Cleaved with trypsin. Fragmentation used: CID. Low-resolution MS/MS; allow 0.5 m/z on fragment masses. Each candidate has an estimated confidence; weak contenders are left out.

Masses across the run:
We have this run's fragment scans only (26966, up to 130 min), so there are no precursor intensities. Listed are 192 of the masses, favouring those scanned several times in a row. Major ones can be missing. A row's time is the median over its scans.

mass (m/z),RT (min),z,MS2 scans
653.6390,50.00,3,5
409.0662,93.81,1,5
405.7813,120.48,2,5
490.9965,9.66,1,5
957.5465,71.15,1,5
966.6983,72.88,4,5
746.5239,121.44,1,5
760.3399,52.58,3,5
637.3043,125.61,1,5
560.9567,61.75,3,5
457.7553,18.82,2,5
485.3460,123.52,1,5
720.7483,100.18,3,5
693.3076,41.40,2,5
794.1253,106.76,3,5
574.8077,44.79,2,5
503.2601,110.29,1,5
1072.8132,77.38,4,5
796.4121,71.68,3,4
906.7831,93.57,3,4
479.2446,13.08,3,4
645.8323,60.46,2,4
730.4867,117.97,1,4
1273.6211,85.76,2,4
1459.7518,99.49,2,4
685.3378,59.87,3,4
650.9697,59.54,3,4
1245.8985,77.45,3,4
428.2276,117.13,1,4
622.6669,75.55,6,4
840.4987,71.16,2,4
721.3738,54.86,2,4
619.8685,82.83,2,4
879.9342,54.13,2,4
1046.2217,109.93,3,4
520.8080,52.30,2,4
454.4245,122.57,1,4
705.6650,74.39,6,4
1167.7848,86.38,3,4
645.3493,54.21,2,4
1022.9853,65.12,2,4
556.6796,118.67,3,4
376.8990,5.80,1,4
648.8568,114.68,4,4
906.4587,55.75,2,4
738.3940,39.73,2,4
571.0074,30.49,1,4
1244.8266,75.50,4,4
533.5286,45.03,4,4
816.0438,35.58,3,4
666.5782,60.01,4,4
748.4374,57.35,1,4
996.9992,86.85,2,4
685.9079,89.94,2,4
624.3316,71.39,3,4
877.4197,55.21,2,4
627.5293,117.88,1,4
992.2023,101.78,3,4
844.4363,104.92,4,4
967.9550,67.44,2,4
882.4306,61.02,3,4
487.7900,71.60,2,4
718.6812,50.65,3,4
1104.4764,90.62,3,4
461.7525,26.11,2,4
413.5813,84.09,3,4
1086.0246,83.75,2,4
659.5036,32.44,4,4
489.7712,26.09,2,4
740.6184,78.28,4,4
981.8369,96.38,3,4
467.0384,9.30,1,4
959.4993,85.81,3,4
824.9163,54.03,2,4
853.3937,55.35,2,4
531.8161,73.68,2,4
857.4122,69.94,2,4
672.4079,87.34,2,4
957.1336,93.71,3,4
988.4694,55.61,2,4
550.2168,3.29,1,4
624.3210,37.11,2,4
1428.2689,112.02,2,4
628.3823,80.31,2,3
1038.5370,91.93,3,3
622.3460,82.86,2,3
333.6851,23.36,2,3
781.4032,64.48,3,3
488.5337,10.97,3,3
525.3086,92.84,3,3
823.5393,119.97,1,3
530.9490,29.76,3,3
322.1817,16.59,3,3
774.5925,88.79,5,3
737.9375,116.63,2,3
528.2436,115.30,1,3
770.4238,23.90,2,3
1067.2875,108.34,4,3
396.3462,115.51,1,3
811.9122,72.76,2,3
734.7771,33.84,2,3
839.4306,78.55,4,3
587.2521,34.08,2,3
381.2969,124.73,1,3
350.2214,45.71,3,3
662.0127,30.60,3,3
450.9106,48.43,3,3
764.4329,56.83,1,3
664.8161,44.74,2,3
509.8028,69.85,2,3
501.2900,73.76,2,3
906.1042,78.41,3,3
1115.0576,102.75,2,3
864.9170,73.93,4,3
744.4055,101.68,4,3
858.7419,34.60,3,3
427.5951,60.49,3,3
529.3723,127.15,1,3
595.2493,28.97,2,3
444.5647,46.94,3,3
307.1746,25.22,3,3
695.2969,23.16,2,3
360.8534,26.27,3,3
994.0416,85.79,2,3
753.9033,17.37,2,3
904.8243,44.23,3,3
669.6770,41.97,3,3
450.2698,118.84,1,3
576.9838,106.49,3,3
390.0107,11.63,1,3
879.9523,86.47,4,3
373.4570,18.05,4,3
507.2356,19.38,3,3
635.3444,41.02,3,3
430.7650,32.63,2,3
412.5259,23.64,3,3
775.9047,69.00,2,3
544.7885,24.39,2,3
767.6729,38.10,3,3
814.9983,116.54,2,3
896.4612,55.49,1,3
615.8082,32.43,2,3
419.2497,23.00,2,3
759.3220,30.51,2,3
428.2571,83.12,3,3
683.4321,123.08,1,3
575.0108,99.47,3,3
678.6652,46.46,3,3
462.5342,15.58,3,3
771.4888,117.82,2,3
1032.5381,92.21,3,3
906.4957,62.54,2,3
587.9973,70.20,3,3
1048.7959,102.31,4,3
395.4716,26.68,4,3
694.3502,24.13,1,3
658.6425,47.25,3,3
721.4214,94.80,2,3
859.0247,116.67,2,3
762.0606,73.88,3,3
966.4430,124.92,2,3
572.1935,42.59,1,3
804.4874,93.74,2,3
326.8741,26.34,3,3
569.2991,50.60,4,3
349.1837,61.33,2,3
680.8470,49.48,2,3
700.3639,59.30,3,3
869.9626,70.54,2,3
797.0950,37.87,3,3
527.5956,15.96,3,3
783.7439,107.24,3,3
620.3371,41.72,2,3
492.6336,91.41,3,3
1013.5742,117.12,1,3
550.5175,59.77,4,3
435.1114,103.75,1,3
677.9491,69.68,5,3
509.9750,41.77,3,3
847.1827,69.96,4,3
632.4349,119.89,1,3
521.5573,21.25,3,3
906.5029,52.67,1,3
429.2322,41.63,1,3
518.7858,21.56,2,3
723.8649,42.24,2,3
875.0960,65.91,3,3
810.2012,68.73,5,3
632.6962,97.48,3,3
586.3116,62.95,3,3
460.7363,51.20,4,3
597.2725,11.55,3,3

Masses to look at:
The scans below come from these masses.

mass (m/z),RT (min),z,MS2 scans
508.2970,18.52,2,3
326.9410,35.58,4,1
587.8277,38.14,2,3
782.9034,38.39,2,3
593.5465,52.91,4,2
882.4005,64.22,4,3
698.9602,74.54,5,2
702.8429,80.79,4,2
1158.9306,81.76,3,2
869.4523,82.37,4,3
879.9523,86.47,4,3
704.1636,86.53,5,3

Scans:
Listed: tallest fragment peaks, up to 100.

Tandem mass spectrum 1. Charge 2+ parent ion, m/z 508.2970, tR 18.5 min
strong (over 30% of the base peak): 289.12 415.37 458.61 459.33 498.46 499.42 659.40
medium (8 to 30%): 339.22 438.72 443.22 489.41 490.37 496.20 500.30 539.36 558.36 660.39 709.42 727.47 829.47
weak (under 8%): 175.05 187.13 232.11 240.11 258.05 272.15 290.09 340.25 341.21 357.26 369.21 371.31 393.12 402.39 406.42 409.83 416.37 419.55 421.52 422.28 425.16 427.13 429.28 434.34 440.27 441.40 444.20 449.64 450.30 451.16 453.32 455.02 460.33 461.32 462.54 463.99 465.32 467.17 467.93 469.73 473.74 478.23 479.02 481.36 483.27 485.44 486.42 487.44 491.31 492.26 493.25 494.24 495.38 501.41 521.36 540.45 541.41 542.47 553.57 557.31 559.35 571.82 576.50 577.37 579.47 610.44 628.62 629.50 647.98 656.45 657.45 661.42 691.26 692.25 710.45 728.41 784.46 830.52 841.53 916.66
Annotated peaks: y2 = 232.11, y3 = 289.12, y4 = 459.33, y5 = 558.36, y6 = 659.40, y7 = 829.47, y7(2+) = 415.37, y8(2+) = 458.61, b3 = 357.26, b5 = 557.31, b6 = 727.47, b7 = 784.46, y3-NH3 = 272.15, b3-H2O = 339.22, b4-H2O = 440.27, b5-H2O = 539.36, b6-H2O = 709.42, parent-H2O(2+) = 499.42, b4-H2O iso1 = 441.40, y4 iso1 = 460.33, b5-H2O iso1 = 540.45, y5 iso1 = 559.35, y6 iso1 = 660.39, b6 iso1 = 728.41, y7 iso1 = 830.52
Candidate: VSK[Acetyl]TVK[Acetyl]GGR (90%)

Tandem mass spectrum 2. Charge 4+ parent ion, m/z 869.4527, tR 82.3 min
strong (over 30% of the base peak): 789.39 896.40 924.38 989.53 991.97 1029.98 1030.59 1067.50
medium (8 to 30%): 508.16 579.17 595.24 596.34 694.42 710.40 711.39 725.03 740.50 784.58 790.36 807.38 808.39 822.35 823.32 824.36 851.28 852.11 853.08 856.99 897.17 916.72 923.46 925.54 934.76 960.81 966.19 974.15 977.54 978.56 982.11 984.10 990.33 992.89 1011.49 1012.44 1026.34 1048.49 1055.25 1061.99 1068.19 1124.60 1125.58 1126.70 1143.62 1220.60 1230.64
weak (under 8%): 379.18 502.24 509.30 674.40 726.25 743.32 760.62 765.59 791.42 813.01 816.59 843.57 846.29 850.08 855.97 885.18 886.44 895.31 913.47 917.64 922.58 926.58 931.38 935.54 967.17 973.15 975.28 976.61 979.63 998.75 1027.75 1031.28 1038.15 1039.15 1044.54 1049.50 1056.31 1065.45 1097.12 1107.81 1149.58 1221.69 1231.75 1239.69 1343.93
Annotated peaks: y4 = 508.16, y5 = 579.17, y6 = 710.40, y8 = 924.38, y9 = 1011.49, y10 = 1124.60, y23(2+) = 1343.93, y23(3+) = 896.40, y24(3+) = 934.76, y26(3+) = 991.97, y27(3+) = 1029.98, y28(3+) = 1067.50, b4 = 502.24, b6 = 674.40, b7 = 789.39, b10 = 1143.62, b18(2+) = 1055.25, b20(3+) = 784.58, b22(3+) = 851.28, y11-H2O = 1220.60, b10-H2O = 1125.58, b17-H2O(2+) = 989.53, y13(2+) or b19-H2O(3+) = 740.50, b21(3+) or b14(2+) = 822.35, y4 iso1 = 509.30, y6 iso1 = 711.39, b7 iso1 = 790.36, y8 iso1 = 925.54, y9 iso1 = 1012.44, b10-H2O iso1 = 1126.70, y11-H2O iso1 = 1221.69
Candidate: FKLLGDDPKEEEKLESHLQNLSTLMAPTYK (99%)

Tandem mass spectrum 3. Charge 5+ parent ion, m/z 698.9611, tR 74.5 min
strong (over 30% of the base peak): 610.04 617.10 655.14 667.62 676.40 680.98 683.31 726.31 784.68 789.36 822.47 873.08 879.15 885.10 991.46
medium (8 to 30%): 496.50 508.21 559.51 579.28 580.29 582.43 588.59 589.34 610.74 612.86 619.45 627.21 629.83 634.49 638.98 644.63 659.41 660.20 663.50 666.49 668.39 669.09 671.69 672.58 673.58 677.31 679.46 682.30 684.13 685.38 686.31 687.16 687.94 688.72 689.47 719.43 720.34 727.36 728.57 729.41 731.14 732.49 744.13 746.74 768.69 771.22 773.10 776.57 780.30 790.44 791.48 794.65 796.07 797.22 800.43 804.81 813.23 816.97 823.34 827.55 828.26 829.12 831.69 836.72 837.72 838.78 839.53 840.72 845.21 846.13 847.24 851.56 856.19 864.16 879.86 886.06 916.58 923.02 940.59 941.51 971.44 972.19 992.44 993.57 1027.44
Compared with scan 2, the neutral mass is about 15.99 Da heavier. The peaks in common include that scan's b7, b20(3+), y4 and y5. Moved by the same mass: that scan's y6 to 726.31, y8 to 940.59, y9 to 1027.44.
Annotated peaks: y4 = 508.21, y5 = 579.28, y6 = 726.31, y7 = 839.53, y8 = 940.59, y9 = 1027.44, y16(3+) = 617.10, b7 = 789.36, b20(3+) = 784.68, b23(3+) = 885.10, y5 iso1 = 580.29, y6 iso1 = 727.36, b7 iso1 = 790.44, y7 iso1 = 840.72, y8 iso1 = 941.51
Candidate: FKLLGDDPKEEEKLESHLQNLSTLM[Oxidation]APTYK (99%)

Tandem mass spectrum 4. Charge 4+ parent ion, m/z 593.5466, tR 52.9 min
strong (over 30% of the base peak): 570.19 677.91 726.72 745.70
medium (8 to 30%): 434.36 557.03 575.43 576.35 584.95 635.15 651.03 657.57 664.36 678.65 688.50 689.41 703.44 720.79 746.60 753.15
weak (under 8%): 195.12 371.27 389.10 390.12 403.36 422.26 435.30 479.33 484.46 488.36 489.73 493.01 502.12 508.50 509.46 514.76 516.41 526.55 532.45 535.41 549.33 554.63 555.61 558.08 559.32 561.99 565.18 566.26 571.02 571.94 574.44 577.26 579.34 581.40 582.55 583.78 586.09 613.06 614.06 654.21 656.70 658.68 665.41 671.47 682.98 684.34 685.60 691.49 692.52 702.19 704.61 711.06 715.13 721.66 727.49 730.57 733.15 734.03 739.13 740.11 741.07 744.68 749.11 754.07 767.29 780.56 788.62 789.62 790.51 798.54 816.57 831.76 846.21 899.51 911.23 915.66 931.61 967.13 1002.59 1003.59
Annotated peaks: y7(2+) = 434.36, y14(3+) = 570.19, y16(3+) = 651.03, y18(3+) = 726.72, y19(3+) = 745.70, b2 = 195.12, b4 = 422.26, b6 = 664.36, b13(2+) = 753.15, b12(2+) or y17(3+) = 688.50, b6 iso1 = 665.41
Candidate: HGNILEIAQRENEATC[Carbamidomethyl]FGRR (99%)

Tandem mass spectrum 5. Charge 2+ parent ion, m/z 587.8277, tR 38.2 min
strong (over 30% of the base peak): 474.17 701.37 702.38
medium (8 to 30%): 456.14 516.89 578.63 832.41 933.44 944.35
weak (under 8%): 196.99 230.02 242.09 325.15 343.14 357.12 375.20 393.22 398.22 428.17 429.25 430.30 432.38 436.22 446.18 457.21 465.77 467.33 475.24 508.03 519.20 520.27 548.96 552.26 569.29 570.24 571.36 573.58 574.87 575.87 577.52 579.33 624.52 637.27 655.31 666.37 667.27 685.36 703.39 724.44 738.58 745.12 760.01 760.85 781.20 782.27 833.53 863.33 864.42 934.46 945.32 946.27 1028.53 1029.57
Annotated peaks: y6 = 701.37, y7 = 832.41, y8 = 933.44, y8(2+) = 467.33, y9(2+) = 516.89, b4 = 343.14, b5 = 474.17, b10 = 1028.53, b5-H2O = 456.14, a5 = 446.18, parent-H2O(2+) = 578.63, b5-H2O iso1 = 457.21, b5 iso1 = 475.24, y6 iso1 = 702.38, y7 iso1 = 833.53, y8 iso1 = 934.46, b10 iso1 = 1029.57
Candidate: AAVTMPSSK[Acetyl]LK (95%)

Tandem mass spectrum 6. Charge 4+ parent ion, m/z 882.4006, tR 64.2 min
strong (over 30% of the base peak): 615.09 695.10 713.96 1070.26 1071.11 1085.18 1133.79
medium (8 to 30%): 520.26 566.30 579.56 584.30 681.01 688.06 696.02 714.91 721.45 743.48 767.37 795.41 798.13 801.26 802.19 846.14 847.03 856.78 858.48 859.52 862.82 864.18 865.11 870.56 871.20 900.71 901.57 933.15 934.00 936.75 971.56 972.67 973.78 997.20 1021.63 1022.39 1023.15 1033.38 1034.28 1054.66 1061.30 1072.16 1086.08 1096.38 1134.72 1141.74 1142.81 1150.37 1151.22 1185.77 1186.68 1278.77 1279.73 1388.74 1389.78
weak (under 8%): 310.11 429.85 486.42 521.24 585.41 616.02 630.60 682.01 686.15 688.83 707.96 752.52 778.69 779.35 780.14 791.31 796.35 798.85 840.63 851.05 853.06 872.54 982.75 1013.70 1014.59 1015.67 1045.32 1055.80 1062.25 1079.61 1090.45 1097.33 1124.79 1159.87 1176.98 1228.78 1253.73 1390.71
Annotated peaks: y5 = 584.30, y14(2+) = 865.11, y17(2+) = 1021.63, y18(2+) = 1070.26, y18(3+) = 713.96, y19(2+) = 1150.37, y20(2+) = 1185.77, y29(3+) = 1133.79, b8 = 858.48, b8(2+) = 429.85, b9 = 971.56, b9(2+) = 486.42, b10(2+) = 579.56, b11 = 1228.78, b11(2+) = 615.09, b12 = 1388.74, b12(2+) = 695.10, b13(2+) = 743.48, b28(3+) = 1085.18, y5-H2O = 566.30, y6 or b7 = 721.45, y21(2+) or y10 = 1278.77, y5 iso1 = 585.41, b8 iso1 = 859.52, b9 iso1 = 972.67, b12 iso1 = 1389.78
Candidate: KLGYTTGHIWAC[Carbamidomethyl]PPSEGDDYIFHC[Carbamidomethyl]HPPDQK (99%)

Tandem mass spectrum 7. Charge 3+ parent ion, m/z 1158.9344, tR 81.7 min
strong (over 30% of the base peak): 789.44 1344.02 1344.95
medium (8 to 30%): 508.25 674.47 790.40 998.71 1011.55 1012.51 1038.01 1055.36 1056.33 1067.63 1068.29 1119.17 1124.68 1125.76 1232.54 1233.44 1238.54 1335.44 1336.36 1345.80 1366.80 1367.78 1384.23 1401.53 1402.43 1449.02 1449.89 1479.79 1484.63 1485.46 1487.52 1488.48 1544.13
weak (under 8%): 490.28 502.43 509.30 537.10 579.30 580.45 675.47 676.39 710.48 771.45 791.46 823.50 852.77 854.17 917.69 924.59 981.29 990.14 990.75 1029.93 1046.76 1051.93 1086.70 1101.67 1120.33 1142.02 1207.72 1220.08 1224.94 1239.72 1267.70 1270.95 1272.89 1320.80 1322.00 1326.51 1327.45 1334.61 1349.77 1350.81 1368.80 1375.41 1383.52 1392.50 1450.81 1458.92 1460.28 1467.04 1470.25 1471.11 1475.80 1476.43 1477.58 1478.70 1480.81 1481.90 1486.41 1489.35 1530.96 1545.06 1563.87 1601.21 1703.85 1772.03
Same neutral mass as scan 2, at another charge. Shared peaks include scan 2's b18(2+), y4, y5, y6, y8, y9, y10 and y23(2+).
Annotated peaks: y4 = 508.25, y5 = 579.30, y6 = 710.48, y7 = 823.50, y8 = 924.59, y9 = 1011.55, y10 = 1124.68, y11 = 1238.54, y12 = 1366.80, y13 = 1479.79, y15 = 1703.85, y18(2+) = 1038.01, y23(2+) = 1344.02, y25(2+) = 1458.92, y26(2+) = 1487.52, y27(2+) = 1544.13, b4 = 502.43, b6 = 674.47, b7 = 789.44, b15 = 1772.03, b17(2+) = 998.71, b18(2+) = 1055.36, b19(2+) = 1119.17, b21(2+) = 1232.54, b25(2+) = 1449.02, b26(2+) = 1484.63, y4-H2O = 490.28, b7-H2O = 771.45, y4 iso1 = 509.30, y5 iso1 = 580.45, b6 iso1 = 675.47, b7 iso1 = 790.40, y9 iso1 = 1012.51, y11 iso1 = 1239.72, y12 iso1 = 1367.78, y13 iso1 = 1480.81
Candidate: FKLLGDDPKEEEKLESHLQNLSTLMAPTYK (99%)

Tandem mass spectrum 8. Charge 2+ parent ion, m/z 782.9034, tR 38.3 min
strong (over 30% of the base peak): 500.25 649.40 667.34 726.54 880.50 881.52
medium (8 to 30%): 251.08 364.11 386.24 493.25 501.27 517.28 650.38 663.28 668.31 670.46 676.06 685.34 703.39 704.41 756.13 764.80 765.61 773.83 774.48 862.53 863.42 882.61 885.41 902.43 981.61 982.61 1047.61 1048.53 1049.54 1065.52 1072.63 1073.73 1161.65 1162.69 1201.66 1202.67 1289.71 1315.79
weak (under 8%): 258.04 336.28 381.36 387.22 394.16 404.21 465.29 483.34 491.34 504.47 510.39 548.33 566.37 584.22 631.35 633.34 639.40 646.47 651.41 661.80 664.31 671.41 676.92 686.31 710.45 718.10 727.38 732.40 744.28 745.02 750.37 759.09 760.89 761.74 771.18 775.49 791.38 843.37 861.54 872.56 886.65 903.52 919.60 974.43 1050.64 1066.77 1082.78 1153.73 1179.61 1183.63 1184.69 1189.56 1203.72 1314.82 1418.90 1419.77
Annotated peaks: y3 = 404.21, y4 = 517.28, y6 = 703.39, y7 = 774.48, y9 = 1072.63, y10 = 1201.66, y11 = 1314.82, y12(2+) = 726.54, b2 = 251.08, b3 = 364.11, b4 = 493.25, b5 = 663.28, b6 = 791.38, b7 = 862.53, b8 = 919.60, b9 = 1048.53, b10 = 1161.65, b11 = 1289.71, y3-H2O = 386.24, y4-NH3 = 500.25, y6-H2O = 685.34, y8-NH3 = 885.41, y10-H2O = 1183.63, a3 = 336.28, a4 = 465.29, y8 or b8-NH3 = 902.43, parent-H2O(2+) = 773.83, y4-NH3 iso1 = 501.27, b5 iso1 = 664.31, y6 iso1 = 704.41, y7 iso1 = 775.49, b7 iso1 = 863.42, b9 iso1 = 1049.54, y9 iso1 = 1073.73, b10 iso1 = 1162.69, y10 iso1 = 1202.67
Candidate: [Acetyl]-AHIEK[Acetyl]QAGELQEK (99%)

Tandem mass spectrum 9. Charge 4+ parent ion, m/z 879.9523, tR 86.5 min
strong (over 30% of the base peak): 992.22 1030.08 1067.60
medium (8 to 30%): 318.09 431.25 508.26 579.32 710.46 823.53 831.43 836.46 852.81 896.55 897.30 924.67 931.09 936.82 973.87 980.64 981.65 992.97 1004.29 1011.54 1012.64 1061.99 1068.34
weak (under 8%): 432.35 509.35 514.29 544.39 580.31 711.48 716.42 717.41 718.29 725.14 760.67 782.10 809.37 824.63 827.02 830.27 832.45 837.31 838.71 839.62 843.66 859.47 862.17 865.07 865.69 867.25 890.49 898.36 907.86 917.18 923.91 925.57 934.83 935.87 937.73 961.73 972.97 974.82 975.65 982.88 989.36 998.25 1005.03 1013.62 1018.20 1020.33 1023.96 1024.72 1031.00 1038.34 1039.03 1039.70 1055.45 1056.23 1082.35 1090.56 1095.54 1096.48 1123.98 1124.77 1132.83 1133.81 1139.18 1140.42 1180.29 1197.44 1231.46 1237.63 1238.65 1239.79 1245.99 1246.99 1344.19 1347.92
Against scan 2, this peptide measures about 42.00 Da heavier. Recurring here: that scan's y4, y5, y6, y8, y9 and y26(3+). Shifted by that mass: that scan's b4 to 544.39, b6 to 716.42, b7 to 831.43.
Annotated peaks: y4 = 508.26, y5 = 579.32, y6 = 710.46, y7 = 823.53, y8 = 924.67, y9 = 1011.54, y11 = 1238.65, y15(2+) = 852.81, y17(2+) = 973.87, y26(3+) = 992.22, b2 = 318.09, b3 = 431.25, b4 = 544.39, b6 = 716.42, b7 = 831.43, b21(3+) = 836.46, b24(3+) = 936.82, b3 iso1 = 432.35, y4 iso1 = 509.35, y5 iso1 = 580.31, y6 iso1 = 711.48, b7 iso1 = 832.45, y8 iso1 = 925.57, y9 iso1 = 1012.64, y11 iso1 = 1239.79
Candidate: FK[Acetyl]LLGDDPKEEEKLESHLQNLSTLMAPTYK (80%); alternatively [Acetyl]-FKLLGDDPKEEEKLESHLQNLSTLMAPTYK (15%)
The peaks do not settle the modification site.

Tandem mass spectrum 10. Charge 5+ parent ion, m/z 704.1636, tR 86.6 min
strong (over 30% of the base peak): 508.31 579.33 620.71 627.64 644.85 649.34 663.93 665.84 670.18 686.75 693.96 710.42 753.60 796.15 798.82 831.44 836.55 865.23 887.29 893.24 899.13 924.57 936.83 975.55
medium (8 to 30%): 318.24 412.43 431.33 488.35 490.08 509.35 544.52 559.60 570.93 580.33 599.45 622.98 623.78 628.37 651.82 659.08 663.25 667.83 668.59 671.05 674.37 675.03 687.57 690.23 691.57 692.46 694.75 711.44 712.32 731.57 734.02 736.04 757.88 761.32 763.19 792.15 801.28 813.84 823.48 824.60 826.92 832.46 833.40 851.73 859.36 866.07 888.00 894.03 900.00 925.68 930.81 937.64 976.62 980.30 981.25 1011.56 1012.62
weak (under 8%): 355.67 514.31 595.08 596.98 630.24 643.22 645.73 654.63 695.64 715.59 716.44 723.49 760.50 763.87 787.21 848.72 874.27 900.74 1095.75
Against scan 2, this peptide measures about 42.00 Da heavier. The peaks in common include scan 2's y4, y5, y6, y8 and y9. Shifted by that mass, divided by the ion's charge: that scan's b6 to 716.44, b7 to 831.44, b22(3+) to 865.23.
Annotated peaks: y4 = 508.31, y5 = 579.33, y6 = 710.42, y6(2+) = 355.67, y7 = 823.48, y7(2+) = 412.43, y8 = 924.57, y9 = 1011.56, b2 = 318.24, b3 = 431.33, b6 = 716.44, b7 = 831.44, b22(3+) = 865.23, b24(3+) = 936.83, y4 iso1 = 509.35, y5 iso1 = 580.33, y6 iso1 = 711.44, y7 iso1 = 824.60, b7 iso1 = 832.46, y8 iso1 = 925.68, y9 iso1 = 1012.62
Candidate: FK[Acetyl]LLGDDPKEEEKLESHLQNLSTLMAPTYK (60%); alternatively [Acetyl]-FKLLGDDPKEEEKLESHLQNLSTLMAPTYK (35%)
The peaks do not settle the modification site.

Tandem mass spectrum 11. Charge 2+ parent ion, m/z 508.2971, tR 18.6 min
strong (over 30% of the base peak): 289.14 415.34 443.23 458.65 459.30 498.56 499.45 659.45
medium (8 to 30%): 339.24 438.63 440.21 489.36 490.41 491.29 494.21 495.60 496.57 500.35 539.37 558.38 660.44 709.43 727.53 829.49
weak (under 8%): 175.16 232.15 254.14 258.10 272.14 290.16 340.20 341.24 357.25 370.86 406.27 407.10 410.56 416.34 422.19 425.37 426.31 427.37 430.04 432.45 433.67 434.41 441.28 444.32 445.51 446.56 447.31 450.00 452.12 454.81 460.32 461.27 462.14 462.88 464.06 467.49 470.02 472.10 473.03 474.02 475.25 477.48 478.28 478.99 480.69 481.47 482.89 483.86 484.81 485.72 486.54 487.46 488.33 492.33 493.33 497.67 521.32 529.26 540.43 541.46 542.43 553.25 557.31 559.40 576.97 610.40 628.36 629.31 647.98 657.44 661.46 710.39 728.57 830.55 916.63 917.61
The same precursor as scan 1 and at about the same time. Shared peaks include that scan's y2, y3, y4, y5, y6, y7, y7(2+) and y8(2+).
Annotated peaks: y1 = 175.16, y2 = 232.15, y3 = 289.14, y4 = 459.30, y5 = 558.38, y6 = 659.45, y7 = 829.49, y7(2+) = 415.34, y8(2+) = 458.65, b3 = 357.25, b5 = 557.31, b6 = 727.53, y3-NH3 = 272.14, b3-H2O = 339.24, b4-H2O = 440.21, b5-H2O = 539.37, b6-H2O = 709.43, parent-H2O(2+) = 499.45, y4 iso1 = 460.32, y5 iso1 = 559.40, y6 iso1 = 660.44, b6 iso1 = 728.57, y7 iso1 = 830.55
Candidate: VSK[Acetyl]TVK[Acetyl]GGR (90%)

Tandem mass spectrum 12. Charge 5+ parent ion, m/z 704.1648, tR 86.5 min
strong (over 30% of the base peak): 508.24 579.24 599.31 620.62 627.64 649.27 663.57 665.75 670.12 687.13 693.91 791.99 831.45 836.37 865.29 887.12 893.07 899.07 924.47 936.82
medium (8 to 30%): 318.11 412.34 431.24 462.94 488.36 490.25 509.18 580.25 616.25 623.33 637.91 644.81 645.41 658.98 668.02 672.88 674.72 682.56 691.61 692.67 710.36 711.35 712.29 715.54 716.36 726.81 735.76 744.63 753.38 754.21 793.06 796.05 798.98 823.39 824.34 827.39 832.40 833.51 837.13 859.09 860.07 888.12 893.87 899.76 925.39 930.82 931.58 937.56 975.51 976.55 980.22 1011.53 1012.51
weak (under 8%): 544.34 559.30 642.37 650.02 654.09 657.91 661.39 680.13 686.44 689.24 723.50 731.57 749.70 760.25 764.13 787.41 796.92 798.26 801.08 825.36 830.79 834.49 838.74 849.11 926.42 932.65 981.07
Against scan 2, this peptide measures about 42.01 Da heavier. Recurring here: that scan's y4, y5, y6, y8 and y9. Moved by the same mass, divided by the ion's charge: scan 2's b4 to 544.34, b7 to 831.45, b22(3+) to 865.29.
Annotated peaks: y4 = 508.24, y5 = 579.24, y6 = 710.36, y7 = 823.39, y7(2+) = 412.34, y8 = 924.47, y9 = 1011.53, b2 = 318.11, b3 = 431.24, b4 = 544.34, b7 = 831.45, b11(2+) = 657.91, b21(3+) = 836.37, b22(3+) = 865.29, b24(3+) = 936.82, y4-H2O = 490.25, y4 iso1 = 509.18, y5 iso1 = 580.25, y6 iso1 = 711.35, y7 iso1 = 824.34, b7 iso1 = 832.40, y8 iso1 = 925.39, y9 iso1 = 1012.51
Candidate: FK[Acetyl]LLGDDPKEEEKLESHLQNLSTLMAPTYK (55%); alternatively [Acetyl]-FKLLGDDPKEEEKLESHLQNLSTLMAPTYK (40%)
The peaks do not settle the modification site.

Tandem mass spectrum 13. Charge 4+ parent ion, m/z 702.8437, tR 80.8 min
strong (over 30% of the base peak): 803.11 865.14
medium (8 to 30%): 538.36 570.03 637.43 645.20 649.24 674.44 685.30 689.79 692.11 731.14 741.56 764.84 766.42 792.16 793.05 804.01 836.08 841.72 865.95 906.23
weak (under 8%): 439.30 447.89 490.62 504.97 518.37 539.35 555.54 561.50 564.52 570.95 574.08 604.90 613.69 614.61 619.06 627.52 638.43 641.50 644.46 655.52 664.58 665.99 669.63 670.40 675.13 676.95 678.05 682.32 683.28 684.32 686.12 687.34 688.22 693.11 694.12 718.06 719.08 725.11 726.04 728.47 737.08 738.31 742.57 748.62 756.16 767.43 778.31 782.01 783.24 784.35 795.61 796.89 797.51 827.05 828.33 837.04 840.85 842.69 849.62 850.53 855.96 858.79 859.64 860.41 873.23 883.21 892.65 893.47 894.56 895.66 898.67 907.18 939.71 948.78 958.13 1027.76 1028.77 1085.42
Annotated peaks: y3 = 439.30, y4 = 538.36, y5 = 637.43, y6 = 766.42, y7 = 894.56, y9(2+) = 570.03, y11(2+) = 692.11, y12(2+) = 741.56, y13(2+) = 792.16, y14(2+) = 841.72, y15(2+) = 906.23, y18(3+) = 685.30, y19(3+) = 731.14, y21(3+) = 803.11, y22(3+) = 865.14, b15(2+) = 836.08, y4 iso1 = 539.35, y5 iso1 = 638.43, y6 iso1 = 767.43
Candidate: DTWDTHGGKEVTVEDLMKEVVTYR (99%)

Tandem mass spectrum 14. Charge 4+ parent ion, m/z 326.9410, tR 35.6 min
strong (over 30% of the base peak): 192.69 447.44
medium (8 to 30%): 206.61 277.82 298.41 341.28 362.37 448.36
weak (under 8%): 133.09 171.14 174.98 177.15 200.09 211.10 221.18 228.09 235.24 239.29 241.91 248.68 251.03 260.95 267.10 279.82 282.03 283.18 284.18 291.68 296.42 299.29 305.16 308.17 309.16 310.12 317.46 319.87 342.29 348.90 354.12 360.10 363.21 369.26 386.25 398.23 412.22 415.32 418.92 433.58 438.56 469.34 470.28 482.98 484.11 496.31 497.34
Annotated peaks: y4 = 496.31, y6(2+) = 362.37, y7(2+) = 418.92, y8(2+) = 447.44, y9(2+) = 482.98, b2 = 228.09, b3 = 341.28, b4(2+) = 206.61, b5 = 469.34, b7(2+) = 348.90, b5 iso1 = 470.28, y4 iso1 = 497.34
Candidate: ARIAGINIPDHK (99%)

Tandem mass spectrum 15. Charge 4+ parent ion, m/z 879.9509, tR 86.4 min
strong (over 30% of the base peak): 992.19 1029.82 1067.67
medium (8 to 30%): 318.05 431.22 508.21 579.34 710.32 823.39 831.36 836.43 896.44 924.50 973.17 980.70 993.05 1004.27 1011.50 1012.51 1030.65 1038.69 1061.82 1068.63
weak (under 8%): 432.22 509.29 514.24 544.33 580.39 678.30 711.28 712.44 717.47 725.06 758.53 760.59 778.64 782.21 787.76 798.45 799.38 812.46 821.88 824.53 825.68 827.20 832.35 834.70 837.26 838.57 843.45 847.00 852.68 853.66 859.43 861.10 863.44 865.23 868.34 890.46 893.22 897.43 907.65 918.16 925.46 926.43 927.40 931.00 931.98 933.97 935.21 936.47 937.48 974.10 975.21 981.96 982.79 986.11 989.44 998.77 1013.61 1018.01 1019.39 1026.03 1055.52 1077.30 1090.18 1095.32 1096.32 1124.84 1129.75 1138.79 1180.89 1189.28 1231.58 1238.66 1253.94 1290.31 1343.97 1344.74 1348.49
Relative to scan 2, this peptide measures about 41.99 Da heavier. The peaks in common include that scan's y4, y5, y6, y8, y9, y23(3+), y26(3+) and y27(3+). Shifted by that mass: scan 2's b4 to 544.33, b7 to 831.36.
Annotated peaks: y4 = 508.21, y5 = 579.34, y6 = 710.32, y7 = 823.39, y8 = 924.50, y9 = 1011.50, y11 = 1238.66, y23(3+) = 896.44, y26(3+) = 992.19, y27(3+) = 1029.82, b2 = 318.05, b3 = 431.22, b4 = 544.33, b7 = 831.36, b21(3+) = 836.43, y25(3+) or y17(2+) = 973.17, b3 iso1 = 432.22, y4 iso1 = 509.29, y5 iso1 = 580.39, y6 iso1 = 711.28, y7 iso1 = 824.53, b7 iso1 = 832.35, y8 iso1 = 925.46, y9 iso1 = 1012.51
Candidate: FK[Acetyl]LLGDDPKEEEKLESHLQNLSTLMAPTYK (80%); alternatively [Acetyl]-FKLLGDDPKEEEKLESHLQNLSTLMAPTYK (15%)
The peaks do not settle the modification site.

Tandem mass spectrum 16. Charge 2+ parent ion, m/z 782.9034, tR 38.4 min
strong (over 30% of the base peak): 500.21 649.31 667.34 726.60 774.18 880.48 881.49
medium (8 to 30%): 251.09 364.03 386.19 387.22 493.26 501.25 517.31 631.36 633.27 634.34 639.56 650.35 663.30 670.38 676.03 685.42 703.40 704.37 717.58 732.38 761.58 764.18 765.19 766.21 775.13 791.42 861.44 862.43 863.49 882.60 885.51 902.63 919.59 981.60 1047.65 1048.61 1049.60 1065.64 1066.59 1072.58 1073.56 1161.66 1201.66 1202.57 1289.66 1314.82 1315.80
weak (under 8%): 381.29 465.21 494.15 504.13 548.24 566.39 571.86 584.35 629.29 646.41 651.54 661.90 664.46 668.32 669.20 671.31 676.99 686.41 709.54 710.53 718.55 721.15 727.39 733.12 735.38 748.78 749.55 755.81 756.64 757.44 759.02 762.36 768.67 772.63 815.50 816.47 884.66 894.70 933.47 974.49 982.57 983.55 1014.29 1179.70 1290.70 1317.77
The same precursor as scan 8 and at about the same time. The peaks in common include that scan's b10, b11, y4, y6, y9, y10, y11 and y12(2+).
Annotated peaks: y4 = 517.31, y6 = 703.40, y8 = 902.63, y9 = 1072.58, y10 = 1201.66, y11 = 1314.82, y12(2+) = 726.60, b2 = 251.09, b3 = 364.03, b4 = 493.26, b5 = 663.30, b6 = 791.42, b7 = 862.43, b8 = 919.59, b9 = 1048.61, b10 = 1161.66, b11 = 1289.66, y3-H2O = 386.19, y4-NH3 = 500.21, y5-NH3 = 629.29, y6-H2O = 685.42, y8-NH3 = 885.51, a4 = 465.21, parent-H2O(2+) = 774.18, y4-NH3 iso1 = 501.25, b5 iso1 = 664.46, y6 iso1 = 704.37, b7 iso1 = 863.49, b9 iso1 = 1049.60, y9 iso1 = 1073.56, y10 iso1 = 1202.57, b11 iso1 = 1290.70, y11 iso1 = 1315.80
Candidate: [Acetyl]-AHIEK[Acetyl]QAGELQEK (99%)

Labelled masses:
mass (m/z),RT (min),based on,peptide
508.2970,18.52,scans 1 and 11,VSK[Acetyl]TVK[Acetyl]GGR
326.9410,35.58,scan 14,ARIAGINIPDHK
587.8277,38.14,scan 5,AAVTMPSSK[Acetyl]LK
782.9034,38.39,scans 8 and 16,[Acetyl]-AHIEK[Acetyl]QAGELQEK
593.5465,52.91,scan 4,HGNILEIAQRENEATC[Carbamidomethyl]FGRR
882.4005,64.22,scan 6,KLGYTTGHIWAC[Carbamidomethyl]PPSEGDDYIFHC[Carbamidomethyl]HPPDQK
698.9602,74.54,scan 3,FKLLGDDPKEEEKLESHLQNLSTLM[Oxidation]APTYK
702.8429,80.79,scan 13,DTWDTHGGKEVTVEDLMKEVVTYR
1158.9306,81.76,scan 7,FKLLGDDPKEEEKLESHLQNLSTLMAPTYK
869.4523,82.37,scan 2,FKLLGDDPKEEEKLESHLQNLSTLMAPTYK
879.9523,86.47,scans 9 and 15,FK[Acetyl]LLGDDPKEEEKLESHLQNLSTLMAPTYK (site uncertain)
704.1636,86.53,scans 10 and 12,FK[Acetyl]LLGDDPKEEEKLESHLQNLSTLMAPTYK (site uncertain)